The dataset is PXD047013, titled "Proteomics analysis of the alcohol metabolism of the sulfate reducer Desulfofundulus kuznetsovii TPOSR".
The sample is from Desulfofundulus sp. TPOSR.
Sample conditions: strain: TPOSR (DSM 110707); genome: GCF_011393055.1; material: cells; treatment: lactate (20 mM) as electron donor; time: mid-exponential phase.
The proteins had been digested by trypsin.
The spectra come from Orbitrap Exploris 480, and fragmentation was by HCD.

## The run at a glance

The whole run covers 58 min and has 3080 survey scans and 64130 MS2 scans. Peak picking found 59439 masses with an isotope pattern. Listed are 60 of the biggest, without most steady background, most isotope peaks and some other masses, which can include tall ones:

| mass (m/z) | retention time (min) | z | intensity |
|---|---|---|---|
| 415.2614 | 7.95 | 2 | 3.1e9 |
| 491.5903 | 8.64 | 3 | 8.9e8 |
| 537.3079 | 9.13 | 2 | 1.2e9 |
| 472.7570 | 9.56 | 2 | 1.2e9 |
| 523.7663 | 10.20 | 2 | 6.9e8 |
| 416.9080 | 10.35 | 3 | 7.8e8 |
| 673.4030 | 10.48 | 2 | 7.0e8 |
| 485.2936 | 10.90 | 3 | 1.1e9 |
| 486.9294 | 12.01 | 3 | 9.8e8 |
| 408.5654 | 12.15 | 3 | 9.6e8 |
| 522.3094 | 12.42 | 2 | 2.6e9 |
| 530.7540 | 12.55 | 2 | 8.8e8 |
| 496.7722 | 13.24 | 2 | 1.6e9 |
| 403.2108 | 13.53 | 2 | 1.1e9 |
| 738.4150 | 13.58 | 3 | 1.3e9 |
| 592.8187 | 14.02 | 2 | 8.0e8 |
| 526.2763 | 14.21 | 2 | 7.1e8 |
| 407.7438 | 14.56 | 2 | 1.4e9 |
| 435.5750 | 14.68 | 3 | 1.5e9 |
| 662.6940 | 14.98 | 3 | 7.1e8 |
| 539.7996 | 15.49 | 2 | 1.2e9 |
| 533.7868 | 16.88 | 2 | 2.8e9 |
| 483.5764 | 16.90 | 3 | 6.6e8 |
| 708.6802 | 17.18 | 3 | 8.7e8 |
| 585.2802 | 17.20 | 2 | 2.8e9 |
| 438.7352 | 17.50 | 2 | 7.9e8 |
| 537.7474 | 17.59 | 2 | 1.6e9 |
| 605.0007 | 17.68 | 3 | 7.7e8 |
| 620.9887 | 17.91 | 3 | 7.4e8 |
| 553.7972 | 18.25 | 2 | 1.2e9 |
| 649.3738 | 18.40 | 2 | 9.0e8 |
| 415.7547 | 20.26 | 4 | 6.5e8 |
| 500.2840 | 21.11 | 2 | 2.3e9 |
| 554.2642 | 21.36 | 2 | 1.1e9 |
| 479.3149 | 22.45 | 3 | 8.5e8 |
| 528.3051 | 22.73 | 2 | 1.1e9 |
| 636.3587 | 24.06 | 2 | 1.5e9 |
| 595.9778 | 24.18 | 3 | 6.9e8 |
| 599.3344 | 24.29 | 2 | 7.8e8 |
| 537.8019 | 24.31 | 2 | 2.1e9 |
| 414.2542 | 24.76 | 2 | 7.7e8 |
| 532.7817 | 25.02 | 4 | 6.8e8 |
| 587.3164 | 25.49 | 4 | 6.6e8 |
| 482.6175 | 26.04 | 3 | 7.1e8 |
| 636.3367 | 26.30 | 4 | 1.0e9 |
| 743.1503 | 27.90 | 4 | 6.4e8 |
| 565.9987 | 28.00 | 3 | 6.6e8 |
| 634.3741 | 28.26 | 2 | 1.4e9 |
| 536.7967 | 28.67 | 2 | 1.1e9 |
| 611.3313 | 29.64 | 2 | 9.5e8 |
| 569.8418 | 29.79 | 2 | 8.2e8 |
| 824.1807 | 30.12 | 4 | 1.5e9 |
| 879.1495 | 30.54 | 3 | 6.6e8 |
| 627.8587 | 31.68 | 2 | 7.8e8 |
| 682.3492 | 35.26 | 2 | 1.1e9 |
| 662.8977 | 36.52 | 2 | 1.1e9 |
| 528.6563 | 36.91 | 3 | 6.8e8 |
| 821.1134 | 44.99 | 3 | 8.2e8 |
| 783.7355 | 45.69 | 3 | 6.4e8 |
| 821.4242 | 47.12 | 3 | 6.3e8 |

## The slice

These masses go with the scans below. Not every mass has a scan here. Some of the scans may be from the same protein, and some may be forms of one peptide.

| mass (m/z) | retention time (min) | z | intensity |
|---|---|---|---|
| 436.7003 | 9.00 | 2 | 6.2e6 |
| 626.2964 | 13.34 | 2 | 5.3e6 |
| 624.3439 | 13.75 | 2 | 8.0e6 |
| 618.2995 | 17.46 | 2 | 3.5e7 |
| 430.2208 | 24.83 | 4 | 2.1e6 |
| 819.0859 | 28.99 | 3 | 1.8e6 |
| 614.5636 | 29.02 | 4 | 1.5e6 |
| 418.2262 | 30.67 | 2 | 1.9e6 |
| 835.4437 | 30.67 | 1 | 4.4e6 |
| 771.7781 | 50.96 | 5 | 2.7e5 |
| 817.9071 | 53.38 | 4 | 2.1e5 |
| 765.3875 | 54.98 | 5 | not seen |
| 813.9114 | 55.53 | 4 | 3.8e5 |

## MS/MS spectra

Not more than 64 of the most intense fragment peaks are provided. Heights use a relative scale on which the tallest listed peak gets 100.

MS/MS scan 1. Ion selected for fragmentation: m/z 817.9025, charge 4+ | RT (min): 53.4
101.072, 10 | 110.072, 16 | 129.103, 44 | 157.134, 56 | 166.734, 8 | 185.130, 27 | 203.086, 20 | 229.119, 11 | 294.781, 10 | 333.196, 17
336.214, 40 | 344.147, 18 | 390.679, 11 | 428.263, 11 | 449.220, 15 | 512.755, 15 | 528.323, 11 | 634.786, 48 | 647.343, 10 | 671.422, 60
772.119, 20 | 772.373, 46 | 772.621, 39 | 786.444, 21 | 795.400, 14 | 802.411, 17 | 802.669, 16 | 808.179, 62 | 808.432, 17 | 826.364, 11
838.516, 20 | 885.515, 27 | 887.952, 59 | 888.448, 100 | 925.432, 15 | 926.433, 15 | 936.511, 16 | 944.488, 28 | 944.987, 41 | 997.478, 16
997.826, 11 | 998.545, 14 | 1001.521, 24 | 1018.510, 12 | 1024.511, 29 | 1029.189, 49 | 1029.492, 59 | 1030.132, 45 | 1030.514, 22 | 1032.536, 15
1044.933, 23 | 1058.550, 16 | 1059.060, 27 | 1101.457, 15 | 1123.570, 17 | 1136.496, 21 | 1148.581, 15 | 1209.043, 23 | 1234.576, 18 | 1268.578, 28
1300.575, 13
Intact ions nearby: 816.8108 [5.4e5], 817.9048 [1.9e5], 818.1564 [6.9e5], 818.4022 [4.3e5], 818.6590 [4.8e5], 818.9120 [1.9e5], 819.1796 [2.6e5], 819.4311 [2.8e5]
Likeliest peptide: M[Oxidation]MIDRYVVEDLLGQLELSFKDGETHWK
Est. probability: 60%
Next best: MM[Oxidation]IDRYVVEDLLGQLELSFKDGETHWK 30%
Protein: Dissimilatory sulfite reductase alpha subunit (SAMN02745219_00872, A0A1M6D9M2, Desulfofundulus thermosubterraneus)
Fragment annotation (top candidate): imm. Q at 101.072, imm. H at 110.072, y1-H2O at 129.103, y2 at 333.196, internal-VED at 344.147, b8 2+ at 512.755, b10 2+ at 634.786, y13 2+ at 795.400, b6 at 826.364, y15 2+ at 887.952, b15-NH3 2+ at 888.448, b7 at 925.432, b7 13C at 926.433, y16 2+ at 944.488, y16 2+ 13C at 944.987, b8 at 1024.511, y18 2+ at 1058.550, y18 2+ 13C at 1059.060, b9-NH3 at 1136.496, y10 at 1234.576, b10 at 1268.578

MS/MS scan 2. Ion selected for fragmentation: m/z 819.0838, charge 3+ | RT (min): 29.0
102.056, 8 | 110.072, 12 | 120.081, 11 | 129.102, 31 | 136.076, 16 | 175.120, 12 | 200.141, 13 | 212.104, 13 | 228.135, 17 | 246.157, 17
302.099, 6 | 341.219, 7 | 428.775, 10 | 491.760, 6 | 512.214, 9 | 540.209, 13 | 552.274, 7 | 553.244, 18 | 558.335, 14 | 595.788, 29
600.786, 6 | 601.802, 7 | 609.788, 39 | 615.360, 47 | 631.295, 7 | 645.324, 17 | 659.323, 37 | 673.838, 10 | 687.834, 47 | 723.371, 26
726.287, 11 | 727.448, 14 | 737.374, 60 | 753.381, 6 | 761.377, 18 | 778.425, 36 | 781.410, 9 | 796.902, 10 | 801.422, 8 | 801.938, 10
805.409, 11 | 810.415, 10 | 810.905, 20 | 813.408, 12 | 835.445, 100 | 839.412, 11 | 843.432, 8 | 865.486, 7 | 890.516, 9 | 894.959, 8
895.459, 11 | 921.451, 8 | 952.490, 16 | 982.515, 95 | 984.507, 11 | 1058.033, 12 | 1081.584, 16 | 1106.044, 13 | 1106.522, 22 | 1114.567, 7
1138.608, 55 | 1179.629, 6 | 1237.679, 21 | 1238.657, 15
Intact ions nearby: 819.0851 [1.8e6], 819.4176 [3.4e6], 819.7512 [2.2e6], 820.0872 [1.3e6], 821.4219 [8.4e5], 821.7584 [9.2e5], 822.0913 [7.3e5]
Likeliest peptide: DGETHWKHGGIVGVFGYGGGVIGR
Est. probability: 99%
Protein: Dissimilatory sulfite reductase alpha subunit (SAMN02745219_00872, A0A1M6D9M2, Desulfofundulus thermosubterraneus)
Fragment annotation: imm. E at 102.056, imm. H at 110.072, imm. F at 120.081, imm. Y at 136.076, y1 at 175.120, internal-GGI at 228.135, b3 at 302.099, y10 2+ at 491.760, a5 at 512.214, b5 at 540.209, b10 2+ at 553.244, y6 at 558.335, b11-H2O 2+ at 600.786, b11 2+ at 609.788, y7 at 615.360, b12 2+ at 659.323, b13 2+ at 687.834, b6 at 726.287, b14 2+ at 737.374, y8 at 778.425, b15 2+ at 810.905, prec-NH3 3+ at 813.408, y9 at 835.445, b16 2+ at 839.412, y18 2+ at 865.486, y10 at 982.515, y11 at 1081.584, y12 at 1138.608, y13 at 1237.679

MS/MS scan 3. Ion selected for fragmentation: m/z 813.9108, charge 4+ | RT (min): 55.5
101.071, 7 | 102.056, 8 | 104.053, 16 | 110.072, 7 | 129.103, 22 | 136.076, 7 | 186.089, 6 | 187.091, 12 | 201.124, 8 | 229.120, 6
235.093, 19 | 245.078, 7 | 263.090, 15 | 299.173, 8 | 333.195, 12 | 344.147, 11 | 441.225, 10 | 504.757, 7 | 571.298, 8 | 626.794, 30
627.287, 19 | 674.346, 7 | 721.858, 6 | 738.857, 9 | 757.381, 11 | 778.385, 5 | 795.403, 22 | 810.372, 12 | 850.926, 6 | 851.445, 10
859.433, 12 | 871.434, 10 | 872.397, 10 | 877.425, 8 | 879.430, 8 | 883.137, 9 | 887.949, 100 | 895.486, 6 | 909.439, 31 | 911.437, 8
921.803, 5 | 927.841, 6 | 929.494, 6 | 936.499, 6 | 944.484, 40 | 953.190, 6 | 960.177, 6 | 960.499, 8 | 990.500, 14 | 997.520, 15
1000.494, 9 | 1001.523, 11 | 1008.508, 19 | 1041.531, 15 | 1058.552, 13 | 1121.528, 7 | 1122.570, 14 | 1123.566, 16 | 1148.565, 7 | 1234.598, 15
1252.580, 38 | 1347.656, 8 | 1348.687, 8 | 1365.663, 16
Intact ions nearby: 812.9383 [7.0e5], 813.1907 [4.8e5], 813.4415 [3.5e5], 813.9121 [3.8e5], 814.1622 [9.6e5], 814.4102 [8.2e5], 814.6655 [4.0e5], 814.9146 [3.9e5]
Likeliest peptide: MMIDRYVVEDLLGQLELSFKDGETHWK
Est. probability: 99%
Protein: Dissimilatory sulfite reductase alpha subunit (SAMN02745219_00872, A0A1M6D9M2, Desulfofundulus thermosubterraneus)
Fragment annotation: imm. Q at 101.071, imm. E at 102.056, imm. M at 104.053, imm. H at 110.072, y1-H2O at 129.103, imm. Y at 136.076, internal-GQ at 186.089, internal-LS at 201.124, internal-ID at 229.120, a2 at 235.093, b2-H2O at 245.078, b2 at 263.090, internal-LGQ at 299.173, y2 at 333.195, internal-VED at 344.147, b8 2+ at 504.757, y4 at 571.298, b10 2+ at 626.794, y11 2+ at 674.346, y12 2+ at 738.857, y13 2+ at 795.403, b6 at 810.372, y14-NH3 2+ at 850.926, y14 2+ at 859.433, y7 at 872.397, y15-NH3 2+ at 879.430, y15 2+ at 887.949, b7 at 909.439, y16 2+ at 944.484, b8-H2O at 990.500, y25 3+ at 997.520, y8 at 1000.494, b17-NH3 2+ at 1001.523, b8 at 1008.508, y18 2+ at 1058.552, y10 at 1234.598, b10 at 1252.580, b11 at 1365.663

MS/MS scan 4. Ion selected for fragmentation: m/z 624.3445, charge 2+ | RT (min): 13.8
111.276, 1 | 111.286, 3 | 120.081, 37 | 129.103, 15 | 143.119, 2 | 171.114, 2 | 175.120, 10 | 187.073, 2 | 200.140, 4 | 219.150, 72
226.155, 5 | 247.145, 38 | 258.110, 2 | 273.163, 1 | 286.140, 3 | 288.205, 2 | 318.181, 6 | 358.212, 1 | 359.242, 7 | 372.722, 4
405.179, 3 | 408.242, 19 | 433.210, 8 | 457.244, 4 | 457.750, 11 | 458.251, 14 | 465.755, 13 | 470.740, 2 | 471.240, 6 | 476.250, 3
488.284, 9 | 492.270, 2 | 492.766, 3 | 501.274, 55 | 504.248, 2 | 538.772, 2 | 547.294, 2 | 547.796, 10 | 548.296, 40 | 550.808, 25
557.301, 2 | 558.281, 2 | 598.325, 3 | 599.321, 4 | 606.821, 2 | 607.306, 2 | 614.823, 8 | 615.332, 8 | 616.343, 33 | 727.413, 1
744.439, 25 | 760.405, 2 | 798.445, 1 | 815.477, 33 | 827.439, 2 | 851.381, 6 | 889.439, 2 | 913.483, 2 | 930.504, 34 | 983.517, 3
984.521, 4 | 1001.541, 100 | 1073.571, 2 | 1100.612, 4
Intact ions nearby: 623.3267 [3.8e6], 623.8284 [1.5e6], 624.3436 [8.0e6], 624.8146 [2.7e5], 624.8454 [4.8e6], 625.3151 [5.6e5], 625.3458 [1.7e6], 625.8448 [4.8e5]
Likeliest peptide: FVADAKQEALR
Est. probability: 99%
Protein: Dissimilatory sulfite reductase alpha subunit (SAMN02745219_00872, A0A1M6D9M2, Desulfofundulus thermosubterraneus)
Fragment annotation: imm. F at 120.081, internal-VA-CO at 143.119, internal-VA at 171.114, y1 at 175.120, internal-AD at 187.073, internal-AK at 200.140, a2 at 219.150, b2 at 247.145, internal-QE at 258.110, internal-VAD at 286.140, y2 at 288.205, b3 at 318.181, y3 at 359.242, y6 2+ at 372.722, y7 2+ at 408.242, b4 at 433.210, y8-NH3 2+ at 457.244, y8 2+ at 465.755, a5 at 476.250, y4 at 488.284, y9-H2O 2+ at 492.270, y9-NH3 2+ at 492.766, y9 2+ at 501.274, b5 at 504.248, y10 2+ at 550.808, y5-NH3 at 599.321, prec-H2O 2+ at 615.332, y5 at 616.343, y6-NH3 at 727.413, y6 at 744.439, b7 at 760.405, y7-NH3 at 798.445, y7 at 815.477, b8 at 889.439, y8-NH3 at 913.483, y8 at 930.504, y9-NH3 at 984.521, y9 at 1001.541, b10 at 1073.571, y10 at 1100.612

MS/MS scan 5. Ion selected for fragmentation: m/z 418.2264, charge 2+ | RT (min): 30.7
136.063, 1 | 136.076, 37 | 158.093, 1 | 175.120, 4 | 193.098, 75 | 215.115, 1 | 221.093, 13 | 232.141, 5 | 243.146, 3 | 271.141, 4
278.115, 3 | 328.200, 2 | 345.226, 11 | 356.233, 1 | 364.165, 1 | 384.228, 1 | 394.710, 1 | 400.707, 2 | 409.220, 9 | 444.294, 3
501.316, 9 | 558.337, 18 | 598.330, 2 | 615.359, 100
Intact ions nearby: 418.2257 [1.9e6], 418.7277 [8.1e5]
Against scan 2, the neutral mass is about 1619.79 Da lighter. The peaks in common include scan 2's y1, y6 and y7.
Likeliest peptide: GYGGGVIGR
Est. probability: 99%
Protein: Dissimilatory sulfite reductase alpha subunit (SAMN02745219_00872, A0A1M6D9M2, Desulfofundulus thermosubterraneus)
Fragment annotation: imm. Y at 136.076, y1-NH3 at 158.093, y1 at 175.120, a2 at 193.098, y2-NH3 at 215.115, b2 at 221.093, y2 at 232.141, internal-GGGV at 271.141, b3 at 278.115, y3-NH3 at 328.200, y3 at 345.226, prec-H2O 2+ at 409.220, y4 at 444.294, y5 at 501.316, y6 at 558.337, y7-NH3 at 598.330, y7 at 615.359

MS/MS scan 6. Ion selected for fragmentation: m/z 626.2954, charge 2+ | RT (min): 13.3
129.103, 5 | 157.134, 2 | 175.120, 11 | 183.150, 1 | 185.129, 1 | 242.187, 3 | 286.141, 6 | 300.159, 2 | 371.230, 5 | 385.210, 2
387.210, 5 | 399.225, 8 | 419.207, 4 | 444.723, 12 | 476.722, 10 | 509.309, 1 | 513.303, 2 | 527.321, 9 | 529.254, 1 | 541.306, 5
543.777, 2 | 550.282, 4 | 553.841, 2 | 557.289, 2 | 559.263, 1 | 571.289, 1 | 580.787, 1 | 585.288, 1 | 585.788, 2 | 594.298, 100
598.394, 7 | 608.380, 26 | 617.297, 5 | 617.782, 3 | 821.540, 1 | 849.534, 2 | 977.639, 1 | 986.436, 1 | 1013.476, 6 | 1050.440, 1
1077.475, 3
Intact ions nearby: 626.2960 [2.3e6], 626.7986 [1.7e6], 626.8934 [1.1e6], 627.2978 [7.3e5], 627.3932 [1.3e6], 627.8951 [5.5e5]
Likeliest peptide: LADDRM[Oxidation]MIDR
Est. probability: 50%
Next best: LADDRMM[Oxidation]IDR 45%
Protein: Dissimilatory sulfite reductase alpha subunit (SAMN02745219_00872, A0A1M6D9M2, Desulfofundulus thermosubterraneus)
Fragment annotation (top candidate): a2 at 157.134, y1 at 175.120, b2 at 185.129, b5 2+ at 286.141, b3 at 300.159, y6-CH4SO 2+ at 387.210, y6 2+ at 419.207, y7-CH4SO 2+ at 444.723, y7 2+ at 476.722, b5 at 571.289, prec-CH4SO 2+ at 594.298, prec-H2O 2+ at 617.297, prec-NH3 2+ at 617.782, b9-CH4SO at 1013.476, y8-NH3 at 1050.440, b9 at 1077.475

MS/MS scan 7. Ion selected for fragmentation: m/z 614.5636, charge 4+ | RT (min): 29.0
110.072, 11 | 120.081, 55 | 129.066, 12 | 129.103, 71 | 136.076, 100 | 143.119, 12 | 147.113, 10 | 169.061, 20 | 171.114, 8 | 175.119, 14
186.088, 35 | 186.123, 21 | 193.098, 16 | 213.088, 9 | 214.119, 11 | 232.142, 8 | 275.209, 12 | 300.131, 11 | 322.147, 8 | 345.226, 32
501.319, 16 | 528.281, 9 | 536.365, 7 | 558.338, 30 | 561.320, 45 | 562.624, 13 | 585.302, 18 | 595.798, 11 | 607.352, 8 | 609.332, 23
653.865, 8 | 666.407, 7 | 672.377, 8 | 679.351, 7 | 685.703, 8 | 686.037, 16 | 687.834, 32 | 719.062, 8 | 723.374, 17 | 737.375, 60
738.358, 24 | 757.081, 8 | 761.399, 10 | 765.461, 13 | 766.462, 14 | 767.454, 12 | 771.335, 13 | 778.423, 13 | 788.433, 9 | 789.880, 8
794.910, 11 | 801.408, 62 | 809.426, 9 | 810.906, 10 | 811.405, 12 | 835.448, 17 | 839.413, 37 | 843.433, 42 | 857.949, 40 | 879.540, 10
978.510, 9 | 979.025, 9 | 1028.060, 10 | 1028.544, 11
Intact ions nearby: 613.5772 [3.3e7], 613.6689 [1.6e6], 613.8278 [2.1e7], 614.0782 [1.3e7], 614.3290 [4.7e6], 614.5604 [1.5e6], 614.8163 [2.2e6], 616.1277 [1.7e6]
The same neutral mass as scan 2, in a different charge state and at about the same time. Recurring here: that scan's b13 2+, b14 2+, b15 2+, b16 2+, y1, y6, y8 and y9.
Likeliest peptide: DGETHWKHGGIVGVFGYGGGVIGR
Est. probability: 90%
Protein: Dissimilatory sulfite reductase alpha subunit (SAMN02745219_00872, A0A1M6D9M2, Desulfofundulus thermosubterraneus)
Fragment annotation: imm. H at 110.072, imm. F at 120.081, imm. Y at 136.076, y1 at 175.119, internal-GGV at 214.119, y2 at 232.142, y3 at 345.226, y5 at 501.319, y6 at 558.338, b13 2+ at 687.834, b14 2+ at 737.375, y8-NH3 at 761.399, y8 at 778.423, b15 2+ at 810.906, b15 2+ 13C at 811.405, y9 at 835.448, b16 2+ at 839.413

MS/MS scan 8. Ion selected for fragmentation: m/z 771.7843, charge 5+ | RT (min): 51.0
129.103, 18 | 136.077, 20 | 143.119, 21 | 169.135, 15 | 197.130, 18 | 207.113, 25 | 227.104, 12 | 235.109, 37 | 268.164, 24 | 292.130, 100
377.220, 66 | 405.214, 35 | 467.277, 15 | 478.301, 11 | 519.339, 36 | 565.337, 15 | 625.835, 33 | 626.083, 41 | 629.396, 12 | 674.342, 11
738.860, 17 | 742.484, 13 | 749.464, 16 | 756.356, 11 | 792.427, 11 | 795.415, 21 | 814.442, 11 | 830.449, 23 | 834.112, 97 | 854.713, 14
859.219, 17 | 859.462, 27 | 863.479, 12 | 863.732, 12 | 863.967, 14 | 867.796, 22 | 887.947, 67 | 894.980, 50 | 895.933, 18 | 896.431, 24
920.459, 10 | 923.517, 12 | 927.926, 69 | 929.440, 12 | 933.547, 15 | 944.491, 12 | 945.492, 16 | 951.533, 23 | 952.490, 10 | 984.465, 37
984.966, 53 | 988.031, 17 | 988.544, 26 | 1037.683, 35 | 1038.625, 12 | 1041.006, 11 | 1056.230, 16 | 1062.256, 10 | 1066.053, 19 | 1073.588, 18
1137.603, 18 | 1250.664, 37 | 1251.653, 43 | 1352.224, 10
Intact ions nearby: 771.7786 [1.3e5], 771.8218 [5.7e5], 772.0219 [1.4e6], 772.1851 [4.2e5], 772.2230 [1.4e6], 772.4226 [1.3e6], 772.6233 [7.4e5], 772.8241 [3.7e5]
Against scan 3, the neutral mass is about 602.27 Da heavier. The peaks in common include that scan's y11 2+, y12 2+, y13 2+, y15 2+ and y16 2+. Shifted by that mass, divided by the ion's charge: that scan's b10 2+ to 927.926 (b15 2+ here).
Likeliest peptide: LADDRM[Oxidation]M[Oxidation]IDRYVVEDLLGQLELSFKDGETHWK
Est. probability: 60%
Protein: Dissimilatory sulfite reductase alpha subunit (SAMN02745219_00872, A0A1M6D9M2, Desulfofundulus thermosubterraneus), if the peptide is right
Fragment annotation: y1-H2O at 129.103, imm. Y at 136.077, y11 2+ at 674.342, y12 2+ at 738.860, b12 2+ at 756.356, y13 2+ at 795.415, y15 2+ at 887.947, b15 2+ at 927.926, y16 2+ at 944.491, b16 2+ at 984.465, b16 2+ 13C at 984.966, b17 2+ at 1041.006

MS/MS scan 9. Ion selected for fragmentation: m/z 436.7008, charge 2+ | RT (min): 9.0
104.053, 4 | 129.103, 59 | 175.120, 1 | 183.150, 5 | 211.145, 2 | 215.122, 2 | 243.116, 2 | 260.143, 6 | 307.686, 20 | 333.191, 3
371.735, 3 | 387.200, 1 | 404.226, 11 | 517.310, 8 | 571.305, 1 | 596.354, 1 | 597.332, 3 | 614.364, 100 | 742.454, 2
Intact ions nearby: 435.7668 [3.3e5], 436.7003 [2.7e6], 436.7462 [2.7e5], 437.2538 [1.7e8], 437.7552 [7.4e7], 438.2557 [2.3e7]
Likeliest peptide: DGETHWK
Est. probability: 90%
Protein: Dissimilatory sulfite reductase alpha subunit (SAMN02745219_00872, A0A1M6D9M2, Desulfofundulus thermosubterraneus)
Fragment annotation: y1-H2O at 129.103, y2 at 333.191, y4 at 571.305

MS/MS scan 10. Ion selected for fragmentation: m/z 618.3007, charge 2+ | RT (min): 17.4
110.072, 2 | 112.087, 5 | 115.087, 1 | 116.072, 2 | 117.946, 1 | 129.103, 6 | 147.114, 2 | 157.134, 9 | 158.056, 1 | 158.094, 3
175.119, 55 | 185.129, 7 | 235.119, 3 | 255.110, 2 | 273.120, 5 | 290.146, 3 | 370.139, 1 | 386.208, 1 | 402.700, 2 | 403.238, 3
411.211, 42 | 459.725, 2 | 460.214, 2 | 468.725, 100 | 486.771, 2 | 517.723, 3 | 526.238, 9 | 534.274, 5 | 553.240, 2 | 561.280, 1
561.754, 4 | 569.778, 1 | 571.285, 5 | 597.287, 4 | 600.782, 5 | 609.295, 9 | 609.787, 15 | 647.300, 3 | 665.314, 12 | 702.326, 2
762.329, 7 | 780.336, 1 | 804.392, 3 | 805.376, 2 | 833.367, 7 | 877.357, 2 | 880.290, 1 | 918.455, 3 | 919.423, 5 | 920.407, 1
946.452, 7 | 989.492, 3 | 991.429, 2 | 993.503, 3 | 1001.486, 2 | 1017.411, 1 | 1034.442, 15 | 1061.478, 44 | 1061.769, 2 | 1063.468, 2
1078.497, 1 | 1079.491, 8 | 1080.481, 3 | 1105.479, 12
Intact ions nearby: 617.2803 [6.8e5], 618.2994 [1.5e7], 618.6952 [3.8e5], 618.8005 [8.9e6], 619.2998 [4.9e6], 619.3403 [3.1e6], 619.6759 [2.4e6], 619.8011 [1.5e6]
Likeliest peptide: LADDRMMIDR
Est. probability: 99%
Protein: Dissimilatory sulfite reductase alpha subunit (SAMN02745219_00872, A0A1M6D9M2, Desulfofundulus thermosubterraneus)
Fragment annotation: imm. R-NH3 at 112.087, a2 at 157.134, y1-NH3 at 158.094, y1 at 175.119, b2 at 185.129, y2-NH3 at 273.120, y2 at 290.146, y3-NH3 at 386.208, y6-NH3 2+ at 402.700, y6 2+ at 411.211, y7-NH3 2+ at 460.214, y7 2+ at 468.725, y8-NH3 2+ at 517.723, y8 2+ at 526.238, y4 at 534.274, y9-NH3 2+ at 553.240, y9 2+ at 561.754, b5 at 571.285, prec-H2O 2+ at 609.295, prec-NH3 2+ at 609.787, y5-H2O at 647.300, y5 at 665.314, b6 at 702.326, y6-NH3 at 804.392, a7 at 805.376, b7 at 833.367, a8 at 918.455, y7-NH3 at 919.423, b8 at 946.452, y8-NH3 at 1034.442, b9 at 1061.478, y9-NH3 at 1105.479

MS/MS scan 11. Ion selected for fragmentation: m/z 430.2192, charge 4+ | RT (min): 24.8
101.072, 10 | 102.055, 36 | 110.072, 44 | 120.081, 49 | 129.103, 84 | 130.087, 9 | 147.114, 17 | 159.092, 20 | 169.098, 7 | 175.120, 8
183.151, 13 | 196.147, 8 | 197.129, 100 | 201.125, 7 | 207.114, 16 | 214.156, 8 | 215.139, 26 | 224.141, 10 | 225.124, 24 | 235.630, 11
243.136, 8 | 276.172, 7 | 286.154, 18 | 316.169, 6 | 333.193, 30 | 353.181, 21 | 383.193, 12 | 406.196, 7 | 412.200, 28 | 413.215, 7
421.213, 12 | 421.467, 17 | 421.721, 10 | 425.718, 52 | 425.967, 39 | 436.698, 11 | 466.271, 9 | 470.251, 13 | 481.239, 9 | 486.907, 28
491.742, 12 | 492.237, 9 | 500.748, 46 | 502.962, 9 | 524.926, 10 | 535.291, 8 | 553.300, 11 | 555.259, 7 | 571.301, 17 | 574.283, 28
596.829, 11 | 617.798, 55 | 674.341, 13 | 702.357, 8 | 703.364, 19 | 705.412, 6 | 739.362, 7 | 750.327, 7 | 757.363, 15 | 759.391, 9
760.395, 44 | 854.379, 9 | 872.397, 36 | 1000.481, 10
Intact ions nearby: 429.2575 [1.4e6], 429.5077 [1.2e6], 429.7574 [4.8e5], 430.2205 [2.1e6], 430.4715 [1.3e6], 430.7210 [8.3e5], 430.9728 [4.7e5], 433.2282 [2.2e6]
Compared with scan 3, this peptide measures about 1534.77 Da lighter. Shared peaks include scan 3's y2, y7, y8 and y11 2+.
Likeliest peptide: QLELSFKDGETHWK
Est. probability: 99%
Protein: Dissimilatory sulfite reductase alpha subunit (SAMN02745219_00872, A0A1M6D9M2, Desulfofundulus thermosubterraneus)
Fragment annotation: a1 at 101.072, imm. E at 102.055, imm. H at 110.072, imm. F at 120.081, y1-H2O at 129.103, y1-NH3 at 130.087, y1 at 147.114, imm. W at 159.092, internal-LS at 201.125, a2 at 214.156, internal-LE-CO at 215.139, b2-H2O at 224.141, b2-NH3 at 225.124, y3 2+ at 235.630, internal-LE at 243.136, internal-FK at 276.172, y4 2+ at 286.154, y2-NH3 at 316.169, y2 at 333.193, b3-H2O at 353.181, y9 3+ at 383.193, y10 3+ at 412.200, prec-H2O 4+ at 425.718, prec-NH3 4+ at 425.967, y7 2+ at 436.698, b4-H2O at 466.271, y3 at 470.251, y8-H2O 2+ at 491.742, y8-NH3 2+ at 492.237, y8 2+ at 500.748, b5-H2O at 553.300, b5 at 571.301, b10 2+ at 574.283, y10 2+ at 617.798, y11 2+ at 674.341, y6-H2O at 739.362, y6 at 757.363, y7-H2O at 854.379, y7 at 872.397, y8 at 1000.481

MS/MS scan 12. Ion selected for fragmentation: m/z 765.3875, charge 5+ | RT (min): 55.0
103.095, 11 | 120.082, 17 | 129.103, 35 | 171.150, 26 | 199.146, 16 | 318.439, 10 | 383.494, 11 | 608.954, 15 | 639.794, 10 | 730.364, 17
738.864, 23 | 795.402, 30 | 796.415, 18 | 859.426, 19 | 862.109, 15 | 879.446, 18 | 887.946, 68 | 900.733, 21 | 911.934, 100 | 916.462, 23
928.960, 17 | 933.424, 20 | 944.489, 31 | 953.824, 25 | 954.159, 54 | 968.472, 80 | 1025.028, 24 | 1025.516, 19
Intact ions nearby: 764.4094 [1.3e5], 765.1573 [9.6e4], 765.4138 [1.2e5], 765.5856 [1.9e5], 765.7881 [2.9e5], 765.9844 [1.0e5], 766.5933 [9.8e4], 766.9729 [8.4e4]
Relative to scan 3, this peptide measures about 570.29 Da heavier. Shared peaks include that scan's y12 2+, y13 2+, y14 2+, y15 2+ and y16 2+. Shifted by that mass, divided by the ion's charge: scan 3's b10 2+ to 911.934 (b15 2+ here).
Likeliest peptide: LADDRMMIDRYVVEDLLGQLELSFKDGETHWK
Est. probability: 60%
Protein: Dissimilatory sulfite reductase alpha subunit (SAMN02745219_00872, A0A1M6D9M2, Desulfofundulus thermosubterraneus), if the peptide is right
Fragment annotation: imm. F at 120.082, y1-H2O at 129.103, internal-VV-CO at 171.150, internal-VV at 199.146, y12 2+ at 738.864, y13 2+ at 795.402, y14 2+ at 859.426, y15 2+ at 887.946, b15 2+ at 911.934, y16 2+ at 944.489, b16 2+ at 968.472, b17 2+ at 1025.028

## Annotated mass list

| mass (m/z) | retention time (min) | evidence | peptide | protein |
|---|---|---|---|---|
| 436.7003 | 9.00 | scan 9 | DGETHWK | Dissimilatory sulfite reductase alpha subunit (A0A1M6D9M2) |
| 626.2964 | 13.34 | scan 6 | LADDRM[Oxidation]MIDR (site uncertain) | Dissimilatory sulfite reductase alpha subunit (A0A1M6D9M2) |
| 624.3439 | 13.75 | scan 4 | FVADAKQEALR | Dissimilatory sulfite reductase alpha subunit (A0A1M6D9M2) |
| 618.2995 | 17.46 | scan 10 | LADDRMMIDR | Dissimilatory sulfite reductase alpha subunit (A0A1M6D9M2) |
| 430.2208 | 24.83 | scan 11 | QLELSFKDGETHWK | Dissimilatory sulfite reductase alpha subunit (A0A1M6D9M2) |
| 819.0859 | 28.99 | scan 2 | DGETHWKHGGIVGVFGYGGGVIGR | Dissimilatory sulfite reductase alpha subunit (A0A1M6D9M2) |
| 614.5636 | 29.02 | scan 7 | DGETHWKHGGIVGVFGYGGGVIGR | Dissimilatory sulfite reductase alpha subunit (A0A1M6D9M2) |
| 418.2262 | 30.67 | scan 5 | GYGGGVIGR | Dissimilatory sulfite reductase alpha subunit (A0A1M6D9M2) |
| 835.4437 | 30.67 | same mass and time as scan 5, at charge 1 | GYGGGVIGR | Dissimilatory sulfite reductase alpha subunit (A0A1M6D9M2) |
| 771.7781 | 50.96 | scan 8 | LADDRM[Oxidation]M[Oxidation]IDRYVVEDLLGQLELSFKDGETHWK (uncertain) | Dissimilatory sulfite reductase alpha subunit (A0A1M6D9M2), if the peptide is right |
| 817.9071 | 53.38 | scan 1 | M[Oxidation]MIDRYVVEDLLGQLELSFKDGETHWK (site uncertain) | Dissimilatory sulfite reductase alpha subunit (A0A1M6D9M2) |
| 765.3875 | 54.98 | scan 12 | LADDRMMIDRYVVEDLLGQLELSFKDGETHWK (uncertain) | Dissimilatory sulfite reductase alpha subunit (A0A1M6D9M2), if the peptide is right |
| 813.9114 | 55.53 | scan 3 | MMIDRYVVEDLLGQLELSFKDGETHWK | Dissimilatory sulfite reductase alpha subunit (A0A1M6D9M2) |

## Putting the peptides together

- Scans 1, 2, 3, 4, 5, 6, 7, 9, 10 and 11: 7 peptides of Dissimilatory sulfite reductase alpha subunit (SAMN02745219_00872, A0A1M6D9M2, Desulfofundulus thermosubterraneus). These scans cover residues 55-65 and 69-117 of its 471 residues. Scans 8 and 12 may belong here too.